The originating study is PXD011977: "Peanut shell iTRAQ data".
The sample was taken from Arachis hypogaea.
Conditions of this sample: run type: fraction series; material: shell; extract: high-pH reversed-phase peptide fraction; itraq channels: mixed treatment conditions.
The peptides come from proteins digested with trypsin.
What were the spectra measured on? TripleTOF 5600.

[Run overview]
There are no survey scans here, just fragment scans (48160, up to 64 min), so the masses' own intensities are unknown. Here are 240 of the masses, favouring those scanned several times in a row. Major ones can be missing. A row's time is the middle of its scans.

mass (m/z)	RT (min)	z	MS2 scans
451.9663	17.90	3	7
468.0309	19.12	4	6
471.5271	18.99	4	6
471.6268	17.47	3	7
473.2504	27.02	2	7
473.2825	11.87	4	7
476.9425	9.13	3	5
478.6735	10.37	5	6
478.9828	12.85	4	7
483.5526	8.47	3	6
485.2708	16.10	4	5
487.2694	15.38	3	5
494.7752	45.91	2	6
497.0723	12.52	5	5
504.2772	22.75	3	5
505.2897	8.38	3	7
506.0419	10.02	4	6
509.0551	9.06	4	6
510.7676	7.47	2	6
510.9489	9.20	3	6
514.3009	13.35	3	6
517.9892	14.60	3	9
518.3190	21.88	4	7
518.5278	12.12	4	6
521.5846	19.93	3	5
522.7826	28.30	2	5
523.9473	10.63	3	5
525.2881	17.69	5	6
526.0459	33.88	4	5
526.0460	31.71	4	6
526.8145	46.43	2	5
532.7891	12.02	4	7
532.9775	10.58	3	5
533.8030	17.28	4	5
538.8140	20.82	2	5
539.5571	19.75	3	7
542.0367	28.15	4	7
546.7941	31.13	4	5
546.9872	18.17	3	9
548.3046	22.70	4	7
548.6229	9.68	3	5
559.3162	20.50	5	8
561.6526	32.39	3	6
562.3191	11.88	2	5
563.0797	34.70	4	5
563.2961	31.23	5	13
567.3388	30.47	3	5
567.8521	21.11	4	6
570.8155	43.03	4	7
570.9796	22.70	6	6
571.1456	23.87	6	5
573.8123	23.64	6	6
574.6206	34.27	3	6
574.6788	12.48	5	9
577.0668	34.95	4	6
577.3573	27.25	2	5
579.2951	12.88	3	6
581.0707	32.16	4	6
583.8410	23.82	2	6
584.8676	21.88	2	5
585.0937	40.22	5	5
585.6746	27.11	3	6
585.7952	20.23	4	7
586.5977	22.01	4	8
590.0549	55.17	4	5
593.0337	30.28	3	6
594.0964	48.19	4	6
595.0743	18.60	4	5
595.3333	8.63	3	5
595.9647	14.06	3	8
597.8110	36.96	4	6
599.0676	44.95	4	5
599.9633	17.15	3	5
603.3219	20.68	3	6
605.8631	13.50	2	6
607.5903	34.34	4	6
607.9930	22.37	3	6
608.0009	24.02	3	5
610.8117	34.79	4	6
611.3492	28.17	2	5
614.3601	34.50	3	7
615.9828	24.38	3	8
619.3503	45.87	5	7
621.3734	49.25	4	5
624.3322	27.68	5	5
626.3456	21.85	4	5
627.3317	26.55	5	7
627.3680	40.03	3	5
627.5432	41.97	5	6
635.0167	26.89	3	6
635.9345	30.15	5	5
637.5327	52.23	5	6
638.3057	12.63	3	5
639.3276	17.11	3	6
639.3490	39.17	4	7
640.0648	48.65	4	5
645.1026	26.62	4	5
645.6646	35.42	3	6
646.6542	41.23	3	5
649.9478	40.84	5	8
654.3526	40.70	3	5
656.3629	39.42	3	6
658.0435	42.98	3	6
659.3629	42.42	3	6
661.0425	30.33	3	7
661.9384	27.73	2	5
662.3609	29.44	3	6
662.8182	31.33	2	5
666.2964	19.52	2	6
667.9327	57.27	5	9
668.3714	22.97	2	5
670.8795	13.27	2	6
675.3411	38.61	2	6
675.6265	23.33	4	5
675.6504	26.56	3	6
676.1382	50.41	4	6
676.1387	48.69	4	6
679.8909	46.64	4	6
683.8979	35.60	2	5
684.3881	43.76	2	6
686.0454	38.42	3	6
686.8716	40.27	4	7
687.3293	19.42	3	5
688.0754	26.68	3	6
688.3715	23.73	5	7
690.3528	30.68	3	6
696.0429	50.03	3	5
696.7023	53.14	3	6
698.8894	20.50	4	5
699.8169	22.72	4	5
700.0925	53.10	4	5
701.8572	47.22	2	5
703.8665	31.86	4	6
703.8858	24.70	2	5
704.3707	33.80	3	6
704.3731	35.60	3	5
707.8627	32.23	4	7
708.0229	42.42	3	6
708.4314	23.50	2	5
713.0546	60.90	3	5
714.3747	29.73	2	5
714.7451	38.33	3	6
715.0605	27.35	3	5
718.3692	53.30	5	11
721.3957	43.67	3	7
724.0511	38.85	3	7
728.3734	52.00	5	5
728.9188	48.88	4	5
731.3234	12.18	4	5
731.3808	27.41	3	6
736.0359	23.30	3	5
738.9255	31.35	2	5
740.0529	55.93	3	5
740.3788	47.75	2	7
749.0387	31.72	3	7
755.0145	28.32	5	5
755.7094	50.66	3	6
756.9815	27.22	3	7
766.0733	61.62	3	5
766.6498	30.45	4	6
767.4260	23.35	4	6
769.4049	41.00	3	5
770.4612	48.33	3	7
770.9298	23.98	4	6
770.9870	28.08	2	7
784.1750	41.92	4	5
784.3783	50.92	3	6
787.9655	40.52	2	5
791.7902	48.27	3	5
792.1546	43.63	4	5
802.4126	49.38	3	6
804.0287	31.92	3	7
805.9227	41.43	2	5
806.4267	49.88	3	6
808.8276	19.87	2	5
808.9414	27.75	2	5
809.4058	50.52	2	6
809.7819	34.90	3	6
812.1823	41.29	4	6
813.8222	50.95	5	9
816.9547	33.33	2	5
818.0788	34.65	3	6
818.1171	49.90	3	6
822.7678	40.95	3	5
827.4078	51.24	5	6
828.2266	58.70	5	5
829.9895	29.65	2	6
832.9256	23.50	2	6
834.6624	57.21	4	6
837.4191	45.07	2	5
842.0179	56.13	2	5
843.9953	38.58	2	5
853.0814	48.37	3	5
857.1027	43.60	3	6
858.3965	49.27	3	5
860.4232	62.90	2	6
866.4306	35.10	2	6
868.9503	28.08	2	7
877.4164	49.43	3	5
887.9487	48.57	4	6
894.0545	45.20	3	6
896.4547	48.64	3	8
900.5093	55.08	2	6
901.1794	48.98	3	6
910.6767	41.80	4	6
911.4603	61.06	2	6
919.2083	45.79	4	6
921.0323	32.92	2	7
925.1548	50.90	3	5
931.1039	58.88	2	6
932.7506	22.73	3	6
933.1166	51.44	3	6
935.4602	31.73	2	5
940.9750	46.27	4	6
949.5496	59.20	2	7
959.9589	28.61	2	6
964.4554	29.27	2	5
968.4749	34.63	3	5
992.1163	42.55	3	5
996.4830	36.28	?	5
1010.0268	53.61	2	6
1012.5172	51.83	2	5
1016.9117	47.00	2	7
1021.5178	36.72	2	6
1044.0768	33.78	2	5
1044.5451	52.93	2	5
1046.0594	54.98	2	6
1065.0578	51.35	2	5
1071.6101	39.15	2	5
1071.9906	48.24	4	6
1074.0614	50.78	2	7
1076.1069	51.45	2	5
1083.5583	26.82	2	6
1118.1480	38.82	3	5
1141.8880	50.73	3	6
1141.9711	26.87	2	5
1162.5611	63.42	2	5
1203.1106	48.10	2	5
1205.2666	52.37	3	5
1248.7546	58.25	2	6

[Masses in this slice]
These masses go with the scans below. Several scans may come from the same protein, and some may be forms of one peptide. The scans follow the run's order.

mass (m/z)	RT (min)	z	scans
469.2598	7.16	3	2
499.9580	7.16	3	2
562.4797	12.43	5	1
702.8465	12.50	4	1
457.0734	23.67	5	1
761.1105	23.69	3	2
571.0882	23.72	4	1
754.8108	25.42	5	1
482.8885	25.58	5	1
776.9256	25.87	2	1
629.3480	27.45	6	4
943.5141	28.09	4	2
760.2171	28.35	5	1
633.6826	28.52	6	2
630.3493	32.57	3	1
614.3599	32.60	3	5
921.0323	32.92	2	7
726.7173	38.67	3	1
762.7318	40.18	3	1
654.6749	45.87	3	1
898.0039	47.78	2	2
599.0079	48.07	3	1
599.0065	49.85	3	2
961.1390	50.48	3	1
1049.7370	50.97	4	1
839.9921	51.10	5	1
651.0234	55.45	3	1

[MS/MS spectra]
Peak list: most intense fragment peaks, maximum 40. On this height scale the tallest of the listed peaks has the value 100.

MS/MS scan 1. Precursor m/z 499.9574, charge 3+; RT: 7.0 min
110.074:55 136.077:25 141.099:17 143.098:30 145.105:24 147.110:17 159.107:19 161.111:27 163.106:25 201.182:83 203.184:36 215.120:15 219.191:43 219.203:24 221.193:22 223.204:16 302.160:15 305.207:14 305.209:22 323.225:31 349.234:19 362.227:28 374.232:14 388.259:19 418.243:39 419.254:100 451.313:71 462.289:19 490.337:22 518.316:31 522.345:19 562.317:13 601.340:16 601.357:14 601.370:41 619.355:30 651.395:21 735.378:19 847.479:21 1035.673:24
Likeliest peptide: (+304.21)-NVTVEEAK(+304.21)
P(correct): 0.98
From: aminodeoxychorismate lyase (Ahy_B08g092532, A0A444Y468)
Annotation:
- b1, 419.254
- y1, 451.313
- whole tag, 305.209
- b5, 847.479
- y3, 651.395
- b3-H2O, 601.357

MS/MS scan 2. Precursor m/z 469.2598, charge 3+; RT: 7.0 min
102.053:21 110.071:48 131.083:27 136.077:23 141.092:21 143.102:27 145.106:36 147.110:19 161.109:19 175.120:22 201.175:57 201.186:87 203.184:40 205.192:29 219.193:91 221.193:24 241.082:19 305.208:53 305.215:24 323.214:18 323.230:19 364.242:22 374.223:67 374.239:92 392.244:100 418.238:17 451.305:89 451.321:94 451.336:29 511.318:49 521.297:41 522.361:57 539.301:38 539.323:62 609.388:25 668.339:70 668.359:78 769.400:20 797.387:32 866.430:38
Likeliest peptide: (+304.21)-SFEESAK(+304.21)
P(correct): 0.99
From: Mitochondrial outer membrane protein porin (Ahy_A10g047731, A0A445B3G3)
Annotation:
- b1, 392.244
- y1, 451.321
- b3, 668.359
- b2, 539.323
- y2, 522.361
- a2, 511.318
- b2-H2O, 521.297
- b5-H2O, 866.430
- b4, 797.387
- y3, 609.388
- whole tag, 305.215

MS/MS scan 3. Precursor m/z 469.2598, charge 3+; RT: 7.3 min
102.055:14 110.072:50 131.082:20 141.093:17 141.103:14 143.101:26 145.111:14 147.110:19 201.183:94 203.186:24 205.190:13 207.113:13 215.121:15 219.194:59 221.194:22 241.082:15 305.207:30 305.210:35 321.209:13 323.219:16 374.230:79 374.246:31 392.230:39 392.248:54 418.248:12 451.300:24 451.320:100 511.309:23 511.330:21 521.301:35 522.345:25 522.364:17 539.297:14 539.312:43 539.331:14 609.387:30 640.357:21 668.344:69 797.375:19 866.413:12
The same precursor as scan 2 and at about the same time. The peaks in common include that scan's b1, b2, b3, y1, y2 and y3.
Likeliest peptide: (+304.21)-SFEESAK(+304.21)
P(correct): 0.99
From: Mitochondrial outer membrane protein porin (Ahy_A10g047731, A0A445B3G3)
Annotation:
- y1, 451.320
- b3, 668.344
- b1, 392.248
- b2, 539.312
- b2-H2O, 521.301
- y3, 609.387
- a2, 511.309
- a3, 640.357
- y2, 522.364
- Imm-E, 102.055
- b5-H2O, 866.413

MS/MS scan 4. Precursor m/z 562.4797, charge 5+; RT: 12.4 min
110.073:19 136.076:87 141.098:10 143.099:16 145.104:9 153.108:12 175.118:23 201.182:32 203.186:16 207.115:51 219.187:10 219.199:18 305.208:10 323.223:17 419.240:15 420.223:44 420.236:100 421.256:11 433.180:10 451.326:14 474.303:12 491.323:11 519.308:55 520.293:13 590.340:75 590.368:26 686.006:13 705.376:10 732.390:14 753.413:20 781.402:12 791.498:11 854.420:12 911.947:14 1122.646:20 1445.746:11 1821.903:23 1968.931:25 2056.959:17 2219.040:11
Likeliest peptide: (+304.21)-DVAYSFNEDEEEERPSK(+304.21)R
P(correct): 0.99
From: FACT complex subunit (Ahy_B03g062913, A0A444ZVS2)
Annotation:
- b1, 420.236
- Imm-Y, 136.076
- b3, 590.340
- b2, 519.308
- y13, 1968.931
- y12, 1821.903
- y1, 175.118
- b4, 753.413
- y9++, 732.390
- y14+++, 686.006
- y11++, 854.420
- y5++, 474.303
- y4, 791.498
- y9-H2O, 1445.746
- y15, 2219.040

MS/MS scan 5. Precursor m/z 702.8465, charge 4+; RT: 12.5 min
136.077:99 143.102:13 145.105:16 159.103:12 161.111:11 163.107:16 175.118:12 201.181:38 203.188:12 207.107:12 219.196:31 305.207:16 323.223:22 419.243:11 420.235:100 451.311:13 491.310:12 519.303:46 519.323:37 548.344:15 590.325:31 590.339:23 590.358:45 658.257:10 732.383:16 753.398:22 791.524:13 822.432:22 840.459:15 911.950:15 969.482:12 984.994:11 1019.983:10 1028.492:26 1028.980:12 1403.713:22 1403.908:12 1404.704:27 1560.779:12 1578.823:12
The same neutral mass as scan 4, in a different charge state and at about the same time. Shared peaks include that scan's b1, b2, b3, b4, y1 and y9++.
Likeliest peptide: (+304.21)-DVAYSFNEDEEEERPSK(+304.21)R
P(correct): 0.90
From: FACT complex subunit (Ahy_B03g062913, A0A444ZVS2)
Annotation:
- b1, 420.235
- Imm-Y, 136.077
- b2, 519.303
- y14++, 1028.492
- b3, 590.339
- b4, 753.398
- b5-H2O, 822.432
- y9++, 732.383
- whole tag, 305.207
- a2, 491.310
- b6-H2O, 969.482
- y10-H2O, 1560.779
- y10, 1578.823
- y1, 175.118
- y13++, 984.994
- y14-NH3++, 1019.983

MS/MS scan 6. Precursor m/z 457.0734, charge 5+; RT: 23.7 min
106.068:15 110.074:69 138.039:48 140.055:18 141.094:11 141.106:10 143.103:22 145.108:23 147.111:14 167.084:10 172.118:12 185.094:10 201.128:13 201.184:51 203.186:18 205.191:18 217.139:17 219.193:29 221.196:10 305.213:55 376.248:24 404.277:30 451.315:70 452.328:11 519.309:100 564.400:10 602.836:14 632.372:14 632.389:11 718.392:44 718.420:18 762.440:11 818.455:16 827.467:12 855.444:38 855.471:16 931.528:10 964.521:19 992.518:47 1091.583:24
Likeliest peptide: (+304.21)-ALNDHHVLLEGTLLK(+304.21)
P(correct): 0.99
From: Fructose-bisphosphate aldolase (Ahy_A07g032979, T2B9M0)
Annotation:
- y1, 451.315
- whole tag, 305.213
- b6, 992.518
- b4, 718.392
- b7, 1091.583
- b1, 376.248
- a6, 964.521
- b8++, 602.836
- y2, 564.400

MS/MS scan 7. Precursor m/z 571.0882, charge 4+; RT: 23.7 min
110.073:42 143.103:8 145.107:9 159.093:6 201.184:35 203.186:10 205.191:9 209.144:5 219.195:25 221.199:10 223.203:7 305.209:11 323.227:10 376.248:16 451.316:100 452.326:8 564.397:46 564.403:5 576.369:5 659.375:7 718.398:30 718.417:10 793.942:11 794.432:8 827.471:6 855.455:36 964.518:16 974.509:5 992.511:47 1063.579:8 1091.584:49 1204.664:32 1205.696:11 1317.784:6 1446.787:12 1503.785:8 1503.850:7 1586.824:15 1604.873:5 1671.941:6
The same neutral mass as scan 6, in a different charge state and at about the same time. Shared peaks include scan 6's b1, b4, b6, b7, y1 and y2.
Likeliest peptide: (+304.21)-ALNDHHVLLEGTLLK(+304.21)
P(correct): 0.99
From: Fructose-bisphosphate aldolase (Ahy_A07g032979, T2B9M0)
Annotation:
- y1, 451.316
- b7, 1091.584
- b6, 992.511
- Imm-H, 110.073
- b5, 855.455
- b8, 1204.664
- b4, 718.398
- a6, 964.518
- b1, 376.248
- b12-H2O, 1586.824
- b10, 1446.787
- b12-H2O++, 793.942
- whole tag, 305.209
- b12-NH3++, 794.432
- b9++, 659.375
- b11, 1503.850
- b9, 1317.784
- b6-H2O, 974.509
- y2, 564.403
- b12, 1604.873

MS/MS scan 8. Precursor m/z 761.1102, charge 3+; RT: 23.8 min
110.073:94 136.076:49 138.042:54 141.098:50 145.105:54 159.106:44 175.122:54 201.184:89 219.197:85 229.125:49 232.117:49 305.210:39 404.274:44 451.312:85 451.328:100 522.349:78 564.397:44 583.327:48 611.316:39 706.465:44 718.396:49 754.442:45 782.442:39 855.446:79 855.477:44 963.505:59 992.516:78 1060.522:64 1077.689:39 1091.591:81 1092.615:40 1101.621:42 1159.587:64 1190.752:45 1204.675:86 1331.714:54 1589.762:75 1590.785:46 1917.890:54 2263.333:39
The same neutral mass as scan 7, in a different charge state and at about the same time. The peaks in common include scan 7's b4, b6, b7, b8, y1 and y2.
Likeliest peptide: (+304.21)-ALNDHHVLLEGTLLK(+304.21)
P(correct): 0.99
From: Fructose-bisphosphate aldolase (Ahy_A07g032979, T2B9M0)
Annotation:
- Imm-H, 110.073
- b8, 1204.675
- y1, 451.312
- b7, 1091.591
- b6, 992.516
- b4, 718.396
- y8, 1190.752
- b5, 855.477
- y2, 564.397
- whole tag, 305.210
- y7, 1077.689

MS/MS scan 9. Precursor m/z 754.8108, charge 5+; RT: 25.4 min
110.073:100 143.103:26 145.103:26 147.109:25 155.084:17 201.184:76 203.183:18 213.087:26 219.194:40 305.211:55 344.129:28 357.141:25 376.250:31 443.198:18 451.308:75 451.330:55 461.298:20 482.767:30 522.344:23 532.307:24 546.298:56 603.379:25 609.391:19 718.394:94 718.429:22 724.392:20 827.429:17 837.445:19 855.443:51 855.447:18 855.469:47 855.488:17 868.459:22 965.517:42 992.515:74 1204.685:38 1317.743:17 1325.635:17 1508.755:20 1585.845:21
Against scan 6, the neutral mass is about 1488.69 Da heavier. Recurring here: scan 6's b1, b4 and b6.
Likeliest peptide: (+304.21)-ALNDHHVLLEGTLLK(+304.21)PNMVTPGSDSAK(+304.21)
P(correct): 0.90
From: Fructose-bisphosphate aldolase (Ahy_A07g032979, T2B9M0)
Annotation:
- Imm-H, 110.073
- b4, 718.394
- b6, 992.515
- b7++, 546.298
- whole tag, 305.211
- b5, 855.469
- y7, 965.517
- b8, 1204.685
- b1, 376.250
- b3, 603.379
- internal-PGSD, 357.141
- y6, 868.459
- b5-H2O, 837.445
- y3, 609.391
- b9, 1317.743

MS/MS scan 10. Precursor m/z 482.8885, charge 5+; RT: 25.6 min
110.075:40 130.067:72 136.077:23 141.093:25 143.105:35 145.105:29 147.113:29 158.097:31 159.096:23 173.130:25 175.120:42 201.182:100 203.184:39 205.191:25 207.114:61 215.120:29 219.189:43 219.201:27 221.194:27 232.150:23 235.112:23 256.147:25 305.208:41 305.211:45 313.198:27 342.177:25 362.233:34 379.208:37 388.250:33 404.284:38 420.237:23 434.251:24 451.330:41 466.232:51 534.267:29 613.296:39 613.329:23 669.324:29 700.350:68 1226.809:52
Likeliest peptide: (+304.21)-GK(+304.21)K(+304.21)PWSLSFSFGR at M+1
P(correct): 0.65
From: Fructose-bisphosphate aldolase (Ahy_A07g032979, T2B9M0), if the peptide is right
Annotation:
- y6, 700.350
- y4, 466.232
- whole tag, 305.211
- y1, 175.120
- y3, 379.208
- b1, 362.233

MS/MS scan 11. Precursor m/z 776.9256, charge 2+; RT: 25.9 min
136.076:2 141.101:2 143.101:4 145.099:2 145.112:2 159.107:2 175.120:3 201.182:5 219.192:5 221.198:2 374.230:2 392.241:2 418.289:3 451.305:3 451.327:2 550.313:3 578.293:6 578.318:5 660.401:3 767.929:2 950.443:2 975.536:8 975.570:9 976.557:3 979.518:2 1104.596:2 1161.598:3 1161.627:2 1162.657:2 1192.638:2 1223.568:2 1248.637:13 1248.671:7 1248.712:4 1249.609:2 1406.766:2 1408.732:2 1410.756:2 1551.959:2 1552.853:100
Likeliest peptide: (+304.21)-SGEPAFSVLVSR
P(correct): 0.90
From: Sugar phosphate transporter domain-containing protein (Ahy_B01g055900, A0A445AXI0)
Annotation:
- parent, 1552.853
- y9, 975.570
- b3, 578.318
- y1, 175.120
- y6, 660.401
- a3, 550.313
- y11, 1161.627
- y10, 1104.596
- b1, 392.241
- parent-H2O++, 767.929
- b9, 1192.638

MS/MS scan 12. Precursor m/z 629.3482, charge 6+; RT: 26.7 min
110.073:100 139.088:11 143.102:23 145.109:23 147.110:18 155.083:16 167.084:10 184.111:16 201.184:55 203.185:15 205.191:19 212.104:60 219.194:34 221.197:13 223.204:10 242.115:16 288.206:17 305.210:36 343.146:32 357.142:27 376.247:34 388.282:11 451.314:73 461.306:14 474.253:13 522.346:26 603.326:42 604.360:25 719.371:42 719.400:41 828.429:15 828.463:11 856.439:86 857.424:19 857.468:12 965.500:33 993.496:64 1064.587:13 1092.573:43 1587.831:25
Likeliest peptide: (+304.21)-ALN(+0.98)DHHVLLEGTLLK(+304.21)PNMVTPGSDSAK(+304.21)
P(correct): 0.85
From: Fructose-bisphosphate aldolase (Ahy_A07g032979, T2B9M0)
Annotation:
- Imm-H, 110.073
- b5, 856.439
- y1, 451.314
- b6, 993.496
- b7, 1092.573
- b4, 719.371
- b8++, 603.326
- whole tag, 305.210
- b1, 376.247
- y7, 965.500
- y2, 522.346
- b12-H2O, 1587.831
- b3, 604.360
- y7-H2O++, 474.253

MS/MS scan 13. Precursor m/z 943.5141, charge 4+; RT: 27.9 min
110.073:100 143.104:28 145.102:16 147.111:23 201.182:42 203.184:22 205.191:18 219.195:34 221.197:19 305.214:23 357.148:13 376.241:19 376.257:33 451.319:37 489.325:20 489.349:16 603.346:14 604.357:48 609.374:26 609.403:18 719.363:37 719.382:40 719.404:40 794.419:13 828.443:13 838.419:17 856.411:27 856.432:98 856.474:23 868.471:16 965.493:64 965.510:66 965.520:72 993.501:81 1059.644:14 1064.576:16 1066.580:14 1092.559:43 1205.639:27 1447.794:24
The same neutral mass as scan 12, at another charge. Recurring here: that scan's b1, b3, b4, b5, b6, b7, y1 and y7.
Likeliest peptide: (+304.21)-ALN(+0.98)DHHVLLEGTLLK(+304.21)PNMVTPGSDSAK(+304.21)
P(correct): 0.90
From: Fructose-bisphosphate aldolase (Ahy_A07g032979, T2B9M0)
Annotation:
- Imm-H, 110.073
- b5, 856.432
- b6, 993.501
- y7, 965.520
- a6, 965.510
- b3, 604.357
- b7, 1092.559
- b4, 719.382
- y1, 451.319
- b8, 1205.639
- y3, 609.374
- b10, 1447.794
- b2, 489.325
- b1, 376.241
- b5-H2O, 838.419
- a7, 1064.576
- y6, 868.471
- y8, 1066.580
- y5-NH3, 794.419
- a5, 828.443

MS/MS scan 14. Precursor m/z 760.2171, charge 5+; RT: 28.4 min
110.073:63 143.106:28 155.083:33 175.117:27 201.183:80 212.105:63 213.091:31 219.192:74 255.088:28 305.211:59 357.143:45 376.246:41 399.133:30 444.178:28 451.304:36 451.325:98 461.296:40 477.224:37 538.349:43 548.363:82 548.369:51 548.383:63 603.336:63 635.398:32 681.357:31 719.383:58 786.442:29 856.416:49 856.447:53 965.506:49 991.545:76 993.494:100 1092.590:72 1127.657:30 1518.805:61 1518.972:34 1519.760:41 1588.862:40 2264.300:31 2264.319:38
Likeliest peptide: (+304.21)-ALN(+0.98)DHHVLLEGTLLK(+304.21)PNMVTPGSDSPK(+304.21)
P(correct): 0.85
From: a variant or close relative of Fructose-bisphosphate aldolase (Ahy_A07g032979, T2B9M0)
Annotation:
- b6, 993.494
- y1, 451.325
- y7, 991.545
- b7, 1092.590
- Imm-H, 110.073
- b8++, 603.336
- whole tag, 305.211
- b4, 719.383
- b5, 856.447
- y2, 548.369
- a6, 965.506
- internal-PGSD, 357.143
- b1, 376.246
- y24-NH3++, 1588.862
- b15, 2264.319
- y3, 635.398

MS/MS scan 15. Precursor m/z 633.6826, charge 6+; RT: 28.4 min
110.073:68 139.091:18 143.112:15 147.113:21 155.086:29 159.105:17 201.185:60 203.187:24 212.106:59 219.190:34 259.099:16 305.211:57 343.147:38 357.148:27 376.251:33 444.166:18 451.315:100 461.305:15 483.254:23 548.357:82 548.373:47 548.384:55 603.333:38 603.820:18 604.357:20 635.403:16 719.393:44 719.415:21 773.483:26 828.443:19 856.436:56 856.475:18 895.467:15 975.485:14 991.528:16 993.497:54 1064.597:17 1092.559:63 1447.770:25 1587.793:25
Same neutral mass as scan 14, at another charge and at about the same time. Shared peaks include that scan's b4, b5, b6, b8++, y1, y2, y3 and y7.
Likeliest peptide: (+304.21)-ALN(+0.98)DHHVLLEGTLLK(+304.21)PNMVTPGSDSPK(+304.21)
P(correct): 0.85
From: a variant or close relative of Fructose-bisphosphate aldolase (Ahy_A07g032979, T2B9M0)
Annotation:
- y1, 451.315
- Imm-H, 110.073
- b7, 1092.559
- whole tag, 305.211
- b5, 856.436
- b6, 993.497
- y2, 548.373
- b4, 719.393
- b8++, 603.333
- b1, 376.251
- b10, 1447.770
- b10+++, 483.254
- b3, 604.357
- a5, 828.443
- internal-PGSDS, 444.166
- y7, 991.528
- y3, 635.403
- b6-H2O, 975.485

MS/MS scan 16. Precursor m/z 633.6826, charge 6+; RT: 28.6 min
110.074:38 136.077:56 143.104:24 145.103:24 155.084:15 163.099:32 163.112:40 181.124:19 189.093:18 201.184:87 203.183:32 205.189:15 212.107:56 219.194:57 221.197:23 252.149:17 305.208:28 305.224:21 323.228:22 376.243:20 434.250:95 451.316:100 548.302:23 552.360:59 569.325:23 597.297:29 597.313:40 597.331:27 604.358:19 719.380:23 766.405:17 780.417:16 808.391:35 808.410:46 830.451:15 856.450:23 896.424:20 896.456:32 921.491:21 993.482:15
The same neutral mass and time as scan 15, whose b3, b4, b5 and b6 are here too. So it is probably the same peptide, though this scan can't settle it alone.
Likeliest peptide: not identified

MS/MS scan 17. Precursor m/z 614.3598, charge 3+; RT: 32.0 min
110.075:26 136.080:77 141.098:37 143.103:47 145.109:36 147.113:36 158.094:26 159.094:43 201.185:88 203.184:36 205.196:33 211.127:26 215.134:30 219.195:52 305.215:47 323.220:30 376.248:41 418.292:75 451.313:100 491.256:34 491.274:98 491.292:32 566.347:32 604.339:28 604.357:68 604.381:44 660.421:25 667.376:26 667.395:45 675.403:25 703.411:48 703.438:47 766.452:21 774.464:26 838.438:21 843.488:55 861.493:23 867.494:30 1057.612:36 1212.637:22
Likeliest peptide: (+304.21)-ADLVASLTVTDK(+304.21)
P(correct): 0.99
From: a variant or close relative of Mitochondrial outer membrane protein porin (Ahy_A10g047731, A0A445B3G3)
Annotation:
- y1, 451.313
- b2, 491.274
- b3, 604.357
- b6-H2O, 843.488
- b4, 703.438
- y3, 667.395
- b1, 376.248
- b8-H2O, 1057.612
- y2, 566.347
- y5, 867.494
- b5, 774.464
- b6, 861.493
- y4, 766.452

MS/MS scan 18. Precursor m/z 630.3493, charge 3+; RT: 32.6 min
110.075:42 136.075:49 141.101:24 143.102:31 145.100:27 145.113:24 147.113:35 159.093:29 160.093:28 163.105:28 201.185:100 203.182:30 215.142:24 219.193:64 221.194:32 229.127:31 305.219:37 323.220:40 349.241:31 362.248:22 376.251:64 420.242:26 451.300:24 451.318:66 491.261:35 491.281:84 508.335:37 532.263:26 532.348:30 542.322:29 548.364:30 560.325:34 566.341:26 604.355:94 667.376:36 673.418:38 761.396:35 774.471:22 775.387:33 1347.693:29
Likeliest peptide: (+304.21)-ADLVASLTM(+15.99)TDK(+304.21)
P(correct): 0.99
From: Mitochondrial outer membrane protein porin (Ahy_A10g047731, A0A445B3G3)
Annotation:
- b3, 604.355
- b2, 491.281
- y1, 451.318
- b1, 376.251
- y2, 566.341
- b5, 774.471

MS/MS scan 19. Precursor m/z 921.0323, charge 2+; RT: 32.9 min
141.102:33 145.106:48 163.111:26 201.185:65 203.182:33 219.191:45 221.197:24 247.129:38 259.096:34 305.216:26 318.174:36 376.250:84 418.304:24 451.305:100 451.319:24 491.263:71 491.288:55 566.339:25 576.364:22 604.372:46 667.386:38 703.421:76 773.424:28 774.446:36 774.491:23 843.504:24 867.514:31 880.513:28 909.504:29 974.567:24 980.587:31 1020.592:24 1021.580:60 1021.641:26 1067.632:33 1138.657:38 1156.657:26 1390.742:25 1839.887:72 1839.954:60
The same neutral mass as scan 17, at another charge. The peaks in common include scan 17's b1, b3, y1, y2, y3 and y5.
Likeliest peptide: (+304.21)-ADLVASLTVTDK(+304.21)
P(correct): 0.99
From: a variant or close relative of Mitochondrial outer membrane protein porin (Ahy_A10g047731, A0A445B3G3)
Annotation:
- b1, 376.250
- b4, 703.421
- b3, 604.372
- y3, 667.386
- y8, 1138.657
- y7, 1067.632
- y6, 980.587
- y5, 867.514
- y2, 566.339
- b7, 974.567
- y1, 451.319
- b6-H2O, 843.504
- a3, 576.364

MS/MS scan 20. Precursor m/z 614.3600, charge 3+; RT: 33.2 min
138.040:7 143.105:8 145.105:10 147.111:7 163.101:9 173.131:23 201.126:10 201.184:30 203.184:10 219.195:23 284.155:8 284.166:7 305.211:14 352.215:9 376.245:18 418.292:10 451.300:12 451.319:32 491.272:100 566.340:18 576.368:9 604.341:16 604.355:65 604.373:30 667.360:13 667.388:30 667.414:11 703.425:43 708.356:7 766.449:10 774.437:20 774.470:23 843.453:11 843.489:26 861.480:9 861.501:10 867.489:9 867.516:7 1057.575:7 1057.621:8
Same precursor as scan 17. Shared peaks include scan 17's b3, b4, b5, b6, y1, y2, y3 and y4.
Likeliest peptide: (+304.21)-ADLVASLTVTDK(+304.21)
P(correct): 0.99
From: a variant or close relative of Mitochondrial outer membrane protein porin (Ahy_A10g047731, A0A445B3G3)
Annotation:
- b2, 491.272
- b3, 604.355
- b4, 703.425
- y1, 451.319
- y3, 667.388
- b6-H2O, 843.489
- b5, 774.470
- b1, 376.245
- y2, 566.340
- whole tag, 305.211
- b6, 861.501
- y4, 766.449
- a3, 576.368
- b8-H2O, 1057.621
- y5, 867.516

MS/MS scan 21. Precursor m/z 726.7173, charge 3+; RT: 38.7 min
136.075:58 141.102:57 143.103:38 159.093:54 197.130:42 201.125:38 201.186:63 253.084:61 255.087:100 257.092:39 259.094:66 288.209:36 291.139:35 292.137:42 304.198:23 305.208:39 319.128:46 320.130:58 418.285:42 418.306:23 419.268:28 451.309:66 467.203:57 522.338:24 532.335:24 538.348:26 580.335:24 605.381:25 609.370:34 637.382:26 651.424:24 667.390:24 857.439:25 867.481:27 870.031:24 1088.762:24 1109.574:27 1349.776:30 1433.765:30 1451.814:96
Likeliest peptide: no reliable match

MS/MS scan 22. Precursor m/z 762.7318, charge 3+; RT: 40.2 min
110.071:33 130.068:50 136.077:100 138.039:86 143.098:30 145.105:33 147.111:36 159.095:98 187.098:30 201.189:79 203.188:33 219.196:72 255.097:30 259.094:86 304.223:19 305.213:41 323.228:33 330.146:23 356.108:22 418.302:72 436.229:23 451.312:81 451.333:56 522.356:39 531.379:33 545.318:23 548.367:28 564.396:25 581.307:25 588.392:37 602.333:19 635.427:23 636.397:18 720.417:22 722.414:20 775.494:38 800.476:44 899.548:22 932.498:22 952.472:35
Likeliest peptide: no reliable match

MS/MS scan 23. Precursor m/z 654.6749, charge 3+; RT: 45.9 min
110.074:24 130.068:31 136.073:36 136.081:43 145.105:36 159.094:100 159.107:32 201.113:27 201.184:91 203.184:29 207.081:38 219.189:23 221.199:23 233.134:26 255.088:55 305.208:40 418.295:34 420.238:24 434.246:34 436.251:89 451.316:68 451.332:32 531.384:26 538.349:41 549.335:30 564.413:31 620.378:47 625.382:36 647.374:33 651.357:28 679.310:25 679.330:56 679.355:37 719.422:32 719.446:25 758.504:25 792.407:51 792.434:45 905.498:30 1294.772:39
Likeliest peptide: (+304.21)-MNELIMDWSSK(+304.21)
P(correct): 0.99
From: DNA helicase (Ahy_A06g026736, A0A445CLH4)
Annotation:
- Imm-W, 159.094
- b1, 436.251
- y1, 451.316
- b3, 679.330
- b4, 792.434
- y2, 538.349
- whole tag, 305.208
- y3, 625.382
- b5, 905.498

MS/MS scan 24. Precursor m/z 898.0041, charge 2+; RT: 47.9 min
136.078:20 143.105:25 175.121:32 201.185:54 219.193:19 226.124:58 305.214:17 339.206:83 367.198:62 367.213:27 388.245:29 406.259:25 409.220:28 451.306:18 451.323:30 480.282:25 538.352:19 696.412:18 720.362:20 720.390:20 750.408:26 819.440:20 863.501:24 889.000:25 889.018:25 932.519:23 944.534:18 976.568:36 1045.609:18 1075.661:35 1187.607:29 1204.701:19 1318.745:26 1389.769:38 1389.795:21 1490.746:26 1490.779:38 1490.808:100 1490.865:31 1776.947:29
Likeliest peptide: (+304.21)-TANEVIIVIEAYR
P(correct): 0.99
From: Stem-specific protein (Ahy_B09g100169, A0A444XX06)
Annotation:
- y6-NH3++, 367.198
- y12, 1389.769
- y8, 976.568
- y9, 1075.661
- y1, 175.121
- y3, 409.220
- y11, 1318.745
- y6, 750.408
- b1, 406.259
- y8-NH3++, 480.282
- parent-H2O++, 889.018
- y7, 863.501
- b6, 932.519
- b4, 720.390
- b5, 819.440
- Imm-Y, 136.078
- y10, 1204.701
- b7, 1045.609
- whole tag, 305.214

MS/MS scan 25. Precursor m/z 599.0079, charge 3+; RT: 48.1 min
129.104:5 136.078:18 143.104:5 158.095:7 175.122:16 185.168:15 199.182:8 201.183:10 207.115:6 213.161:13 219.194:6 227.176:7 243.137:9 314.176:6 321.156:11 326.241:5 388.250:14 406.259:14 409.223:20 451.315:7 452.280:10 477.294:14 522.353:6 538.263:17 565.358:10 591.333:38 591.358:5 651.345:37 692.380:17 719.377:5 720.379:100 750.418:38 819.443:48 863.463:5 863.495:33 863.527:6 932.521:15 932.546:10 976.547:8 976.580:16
The same neutral mass as scan 24, in a different charge state and at about the same time. Recurring here: that scan's b1, b4, b5, y1, y3, y6, y7 and y8.
Likeliest peptide: (+304.21)-TANEVIIVIEAYR
P(correct): 0.99
From: Stem-specific protein (Ahy_B09g100169, A0A444XX06)
Annotation:
- b4, 720.379
- b5, 819.443
- b3, 591.333
- y6, 750.418
- y5, 651.345
- y7, 863.495
- y3, 409.223
- Imm-Y, 136.078
- y4, 538.263
- y1, 175.122
- y8, 976.580
- b1, 406.259
- b2, 477.294
- internal-VI, 213.161
- y2-NH3, 321.156
- b6, 932.546
- y1-NH3, 158.095
- internal-II, 227.176
- internal-VII, 326.241

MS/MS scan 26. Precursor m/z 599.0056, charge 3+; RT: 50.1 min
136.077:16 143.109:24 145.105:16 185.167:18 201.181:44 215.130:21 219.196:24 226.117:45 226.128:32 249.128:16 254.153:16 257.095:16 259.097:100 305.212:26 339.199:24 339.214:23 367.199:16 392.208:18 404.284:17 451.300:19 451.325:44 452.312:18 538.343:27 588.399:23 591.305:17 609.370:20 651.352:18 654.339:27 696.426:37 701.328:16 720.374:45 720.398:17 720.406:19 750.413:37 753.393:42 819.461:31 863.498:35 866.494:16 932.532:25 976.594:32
The same neutral mass as scan 24, in a different charge state, but 2 min later. Shared peaks include scan 24's b4, b6, y6 and y7.
Likeliest peptide: (+304.21)-TANEVIIVIEAYR
P(correct): 0.90
From: Stem-specific protein (Ahy_B09g100169, A0A444XX06)
Annotation:
- b4, 720.374
- y6, 750.413
- y7, 863.498
- y8, 976.594
- b5, 819.461
- whole tag, 305.212
- b6, 932.532
- y5, 651.352
- Imm-Y, 136.077
- y6-NH3++, 367.199

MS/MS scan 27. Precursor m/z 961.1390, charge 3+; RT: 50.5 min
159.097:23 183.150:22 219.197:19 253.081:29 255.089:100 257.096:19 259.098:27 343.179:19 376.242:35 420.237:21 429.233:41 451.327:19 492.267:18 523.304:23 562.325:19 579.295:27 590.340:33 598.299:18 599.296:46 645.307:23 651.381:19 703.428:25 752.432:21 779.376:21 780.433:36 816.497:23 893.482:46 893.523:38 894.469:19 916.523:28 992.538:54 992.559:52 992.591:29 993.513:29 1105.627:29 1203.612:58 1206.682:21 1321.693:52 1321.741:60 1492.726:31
Likeliest peptide: (+304.21)-DAVILGSTNSDDWPIVDSLPSYGR
P(correct): 0.90
From: Polygalacturonase (Ahy_A09g045129, A0A445BLM4)
Annotation:
- y11, 1203.612
- b3, 590.340
- b12, 1492.726
- y9, 993.513
- y5, 579.295
- b4, 703.428
- b5, 816.497
- b1, 420.237

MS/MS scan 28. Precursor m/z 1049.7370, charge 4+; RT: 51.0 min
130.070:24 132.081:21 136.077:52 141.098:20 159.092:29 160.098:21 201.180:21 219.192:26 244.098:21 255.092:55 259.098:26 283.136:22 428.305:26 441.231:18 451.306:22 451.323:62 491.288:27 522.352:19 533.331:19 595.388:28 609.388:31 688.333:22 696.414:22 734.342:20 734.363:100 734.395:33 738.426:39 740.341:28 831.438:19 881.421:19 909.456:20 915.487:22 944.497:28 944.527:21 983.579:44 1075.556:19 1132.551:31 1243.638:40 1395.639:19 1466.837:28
Likeliest peptide: (+304.21)-WENPLMGWTSTGDPYAHVGDSALYFDNEESAK(+304.21)
P(correct): 0.90
From: NADH dehydrogenase [ubiquinone] iron-sulfur protein 4, mitochondrial (Ahy_B05g079698, A0A444WU69)
Annotation:
- b3, 734.363
- y1, 451.323
- Imm-Y, 136.077
- y4, 738.426
- y3, 609.388
- Imm-W, 159.092
- b1, 491.288
- b5, 944.527
- b4, 831.438
- b6, 1075.556
- y2, 522.352
- b23++, 1395.639

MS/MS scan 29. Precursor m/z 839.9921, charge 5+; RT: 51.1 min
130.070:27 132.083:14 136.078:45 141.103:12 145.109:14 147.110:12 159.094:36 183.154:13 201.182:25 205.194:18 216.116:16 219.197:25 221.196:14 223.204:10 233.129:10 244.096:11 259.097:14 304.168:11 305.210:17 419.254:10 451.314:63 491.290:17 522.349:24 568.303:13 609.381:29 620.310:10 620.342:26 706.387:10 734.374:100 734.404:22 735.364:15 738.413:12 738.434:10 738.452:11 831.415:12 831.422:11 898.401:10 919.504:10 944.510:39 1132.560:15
Same neutral mass as scan 28, in a different charge state and at about the same time. The peaks in common include scan 28's b1, b3, b4, b5, y1, y2, y3 and y4.
Likeliest peptide: (+304.21)-WENPLMGWTSTGDPYAHVGDSALYFDNEESAK(+304.21)
P(correct): 0.90
From: NADH dehydrogenase [ubiquinone] iron-sulfur protein 4, mitochondrial (Ahy_B05g079698, A0A444WU69)
Annotation:
- b3, 734.374
- y1, 451.314
- Imm-Y, 136.078
- b5, 944.510
- Imm-W, 159.094
- y3, 609.381
- b2, 620.342
- y2, 522.349
- whole tag, 305.210
- b1, 491.290
- b7, 1132.560
- b4, 831.422
- a3, 706.387
- y4, 738.434

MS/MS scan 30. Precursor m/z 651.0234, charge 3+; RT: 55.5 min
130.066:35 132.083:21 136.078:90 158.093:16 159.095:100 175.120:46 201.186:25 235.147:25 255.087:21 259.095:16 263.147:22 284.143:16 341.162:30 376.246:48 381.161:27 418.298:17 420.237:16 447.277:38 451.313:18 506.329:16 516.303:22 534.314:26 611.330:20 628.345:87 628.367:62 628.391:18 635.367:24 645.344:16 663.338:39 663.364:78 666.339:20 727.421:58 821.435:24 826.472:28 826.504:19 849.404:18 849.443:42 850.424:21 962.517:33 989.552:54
Likeliest peptide: (+304.21)-AASEWLYVVPWGLR
P(correct): 0.99
From: Beta-glucosidase (Ahy_B08g090291, A0A444XZY0)
Annotation:
- Imm-Y, 136.078
- b4, 663.364
- y5, 628.367
- y6, 727.421
- y8, 989.552
- b1, 376.246
- y1, 175.120
- b5, 849.443
- b6, 962.517
- internal-PWG, 341.162
- b3, 534.314
- a4, 635.367
- b3-H2O, 516.303
- y5-NH3, 611.330
- y7, 826.504
- y1-NH3, 158.093
- parent-NH3+++, 645.344
- a3, 506.329

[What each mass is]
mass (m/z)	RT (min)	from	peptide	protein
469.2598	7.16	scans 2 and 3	(+304.21)-SFEESAK(+304.21)	Mitochondrial outer membrane protein porin (A0A445B3G3)
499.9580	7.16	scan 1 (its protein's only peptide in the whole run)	(+304.21)-NVTVEEAK(+304.21)	aminodeoxychorismate lyase (A0A444Y468) (rests on one peptide)
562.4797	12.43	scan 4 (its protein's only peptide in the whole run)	(+304.21)-DVAYSFNEDEEEERPSK(+304.21)R	FACT complex subunit (A0A444ZVS2) (rests on one peptide)
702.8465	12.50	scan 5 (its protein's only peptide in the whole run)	(+304.21)-DVAYSFNEDEEEERPSK(+304.21)R	FACT complex subunit (A0A444ZVS2) (rests on one peptide)
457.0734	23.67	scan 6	(+304.21)-ALNDHHVLLEGTLLK(+304.21)	Fructose-bisphosphate aldolase (T2B9M0)
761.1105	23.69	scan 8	(+304.21)-ALNDHHVLLEGTLLK(+304.21)	Fructose-bisphosphate aldolase (T2B9M0)
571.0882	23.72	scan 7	(+304.21)-ALNDHHVLLEGTLLK(+304.21)	Fructose-bisphosphate aldolase (T2B9M0)
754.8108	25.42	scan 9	(+304.21)-ALNDHHVLLEGTLLK(+304.21)PNMVTPGSDSAK(+304.21)	Fructose-bisphosphate aldolase (T2B9M0)
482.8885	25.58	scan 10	(+304.21)-GK(+304.21)K(+304.21)PWSLSFSFGR at M+1 (uncertain)	Fructose-bisphosphate aldolase (T2B9M0), if the peptide is right
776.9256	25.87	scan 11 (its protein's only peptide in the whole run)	(+304.21)-SGEPAFSVLVSR	Sugar phosphate transporter domain-containing protein (A0A445AXI0) (rests on one peptide)
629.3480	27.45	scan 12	(+304.21)-ALN(+0.98)DHHVLLEGTLLK(+304.21)PNMVTPGSDSAK(+304.21)	Fructose-bisphosphate aldolase (T2B9M0)
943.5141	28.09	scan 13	(+304.21)-ALN(+0.98)DHHVLLEGTLLK(+304.21)PNMVTPGSDSAK(+304.21)	Fructose-bisphosphate aldolase (T2B9M0)
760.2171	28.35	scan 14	(+304.21)-ALN(+0.98)DHHVLLEGTLLK(+304.21)PNMVTPGSDSPK(+304.21)	a variant or close relative of Fructose-bisphosphate aldolase (T2B9M0)
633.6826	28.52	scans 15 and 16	(+304.21)-ALN(+0.98)DHHVLLEGTLLK(+304.21)PNMVTPGSDSPK(+304.21)	a variant or close relative of Fructose-bisphosphate aldolase (T2B9M0)
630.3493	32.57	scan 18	(+304.21)-ADLVASLTM(+15.99)TDK(+304.21)	Mitochondrial outer membrane protein porin (A0A445B3G3)
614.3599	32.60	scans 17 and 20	(+304.21)-ADLVASLTVTDK(+304.21)	a variant or close relative of Mitochondrial outer membrane protein porin (A0A445B3G3)
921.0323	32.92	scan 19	(+304.21)-ADLVASLTVTDK(+304.21)	a variant or close relative of Mitochondrial outer membrane protein porin (A0A445B3G3)
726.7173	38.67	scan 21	not assigned	-
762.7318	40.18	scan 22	not assigned	-
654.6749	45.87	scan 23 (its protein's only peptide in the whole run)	(+304.21)-MNELIMDWSSK(+304.21)	DNA helicase (A0A445CLH4) (rests on one peptide)
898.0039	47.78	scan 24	(+304.21)-TANEVIIVIEAYR	Stem-specific protein (A0A444XX06)
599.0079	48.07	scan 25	(+304.21)-TANEVIIVIEAYR	Stem-specific protein (A0A444XX06)
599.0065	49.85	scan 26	(+304.21)-TANEVIIVIEAYR	Stem-specific protein (A0A444XX06)
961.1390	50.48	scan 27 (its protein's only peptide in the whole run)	(+304.21)-DAVILGSTNSDDWPIVDSLPSYGR	Polygalacturonase (A0A445BLM4) (rests on one peptide)
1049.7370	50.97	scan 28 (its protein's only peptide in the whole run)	(+304.21)-WENPLMGWTSTGDPYAHVGDSALYFDNEESAK(+304.21)	NADH dehydrogenase [ubiquinone] iron-sulfur protein 4, mitochondrial (A0A444WU69) (rests on one peptide)
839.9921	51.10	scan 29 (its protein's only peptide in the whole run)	(+304.21)-WENPLMGWTSTGDPYAHVGDSALYFDNEESAK(+304.21)	NADH dehydrogenase [ubiquinone] iron-sulfur protein 4, mitochondrial (A0A444WU69) (rests on one peptide)
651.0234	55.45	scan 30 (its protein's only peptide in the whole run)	(+304.21)-AASEWLYVVPWGLR	Beta-glucosidase (A0A444XZY0) (rests on one peptide)

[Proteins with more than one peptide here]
- Scans 2, 3, 17, 18, 19 and 20: 3 peptides of Mitochondrial outer membrane protein porin (Ahy_A10g047731, A0A445B3G3) or of its close relatives.
- Scans 6, 7, 8, 9, 12, 13, 14 and 15: 3 peptides of Fructose-bisphosphate aldolase (Ahy_A07g032979, T2B9M0) or of its close relatives. Scan 10 may belong here too.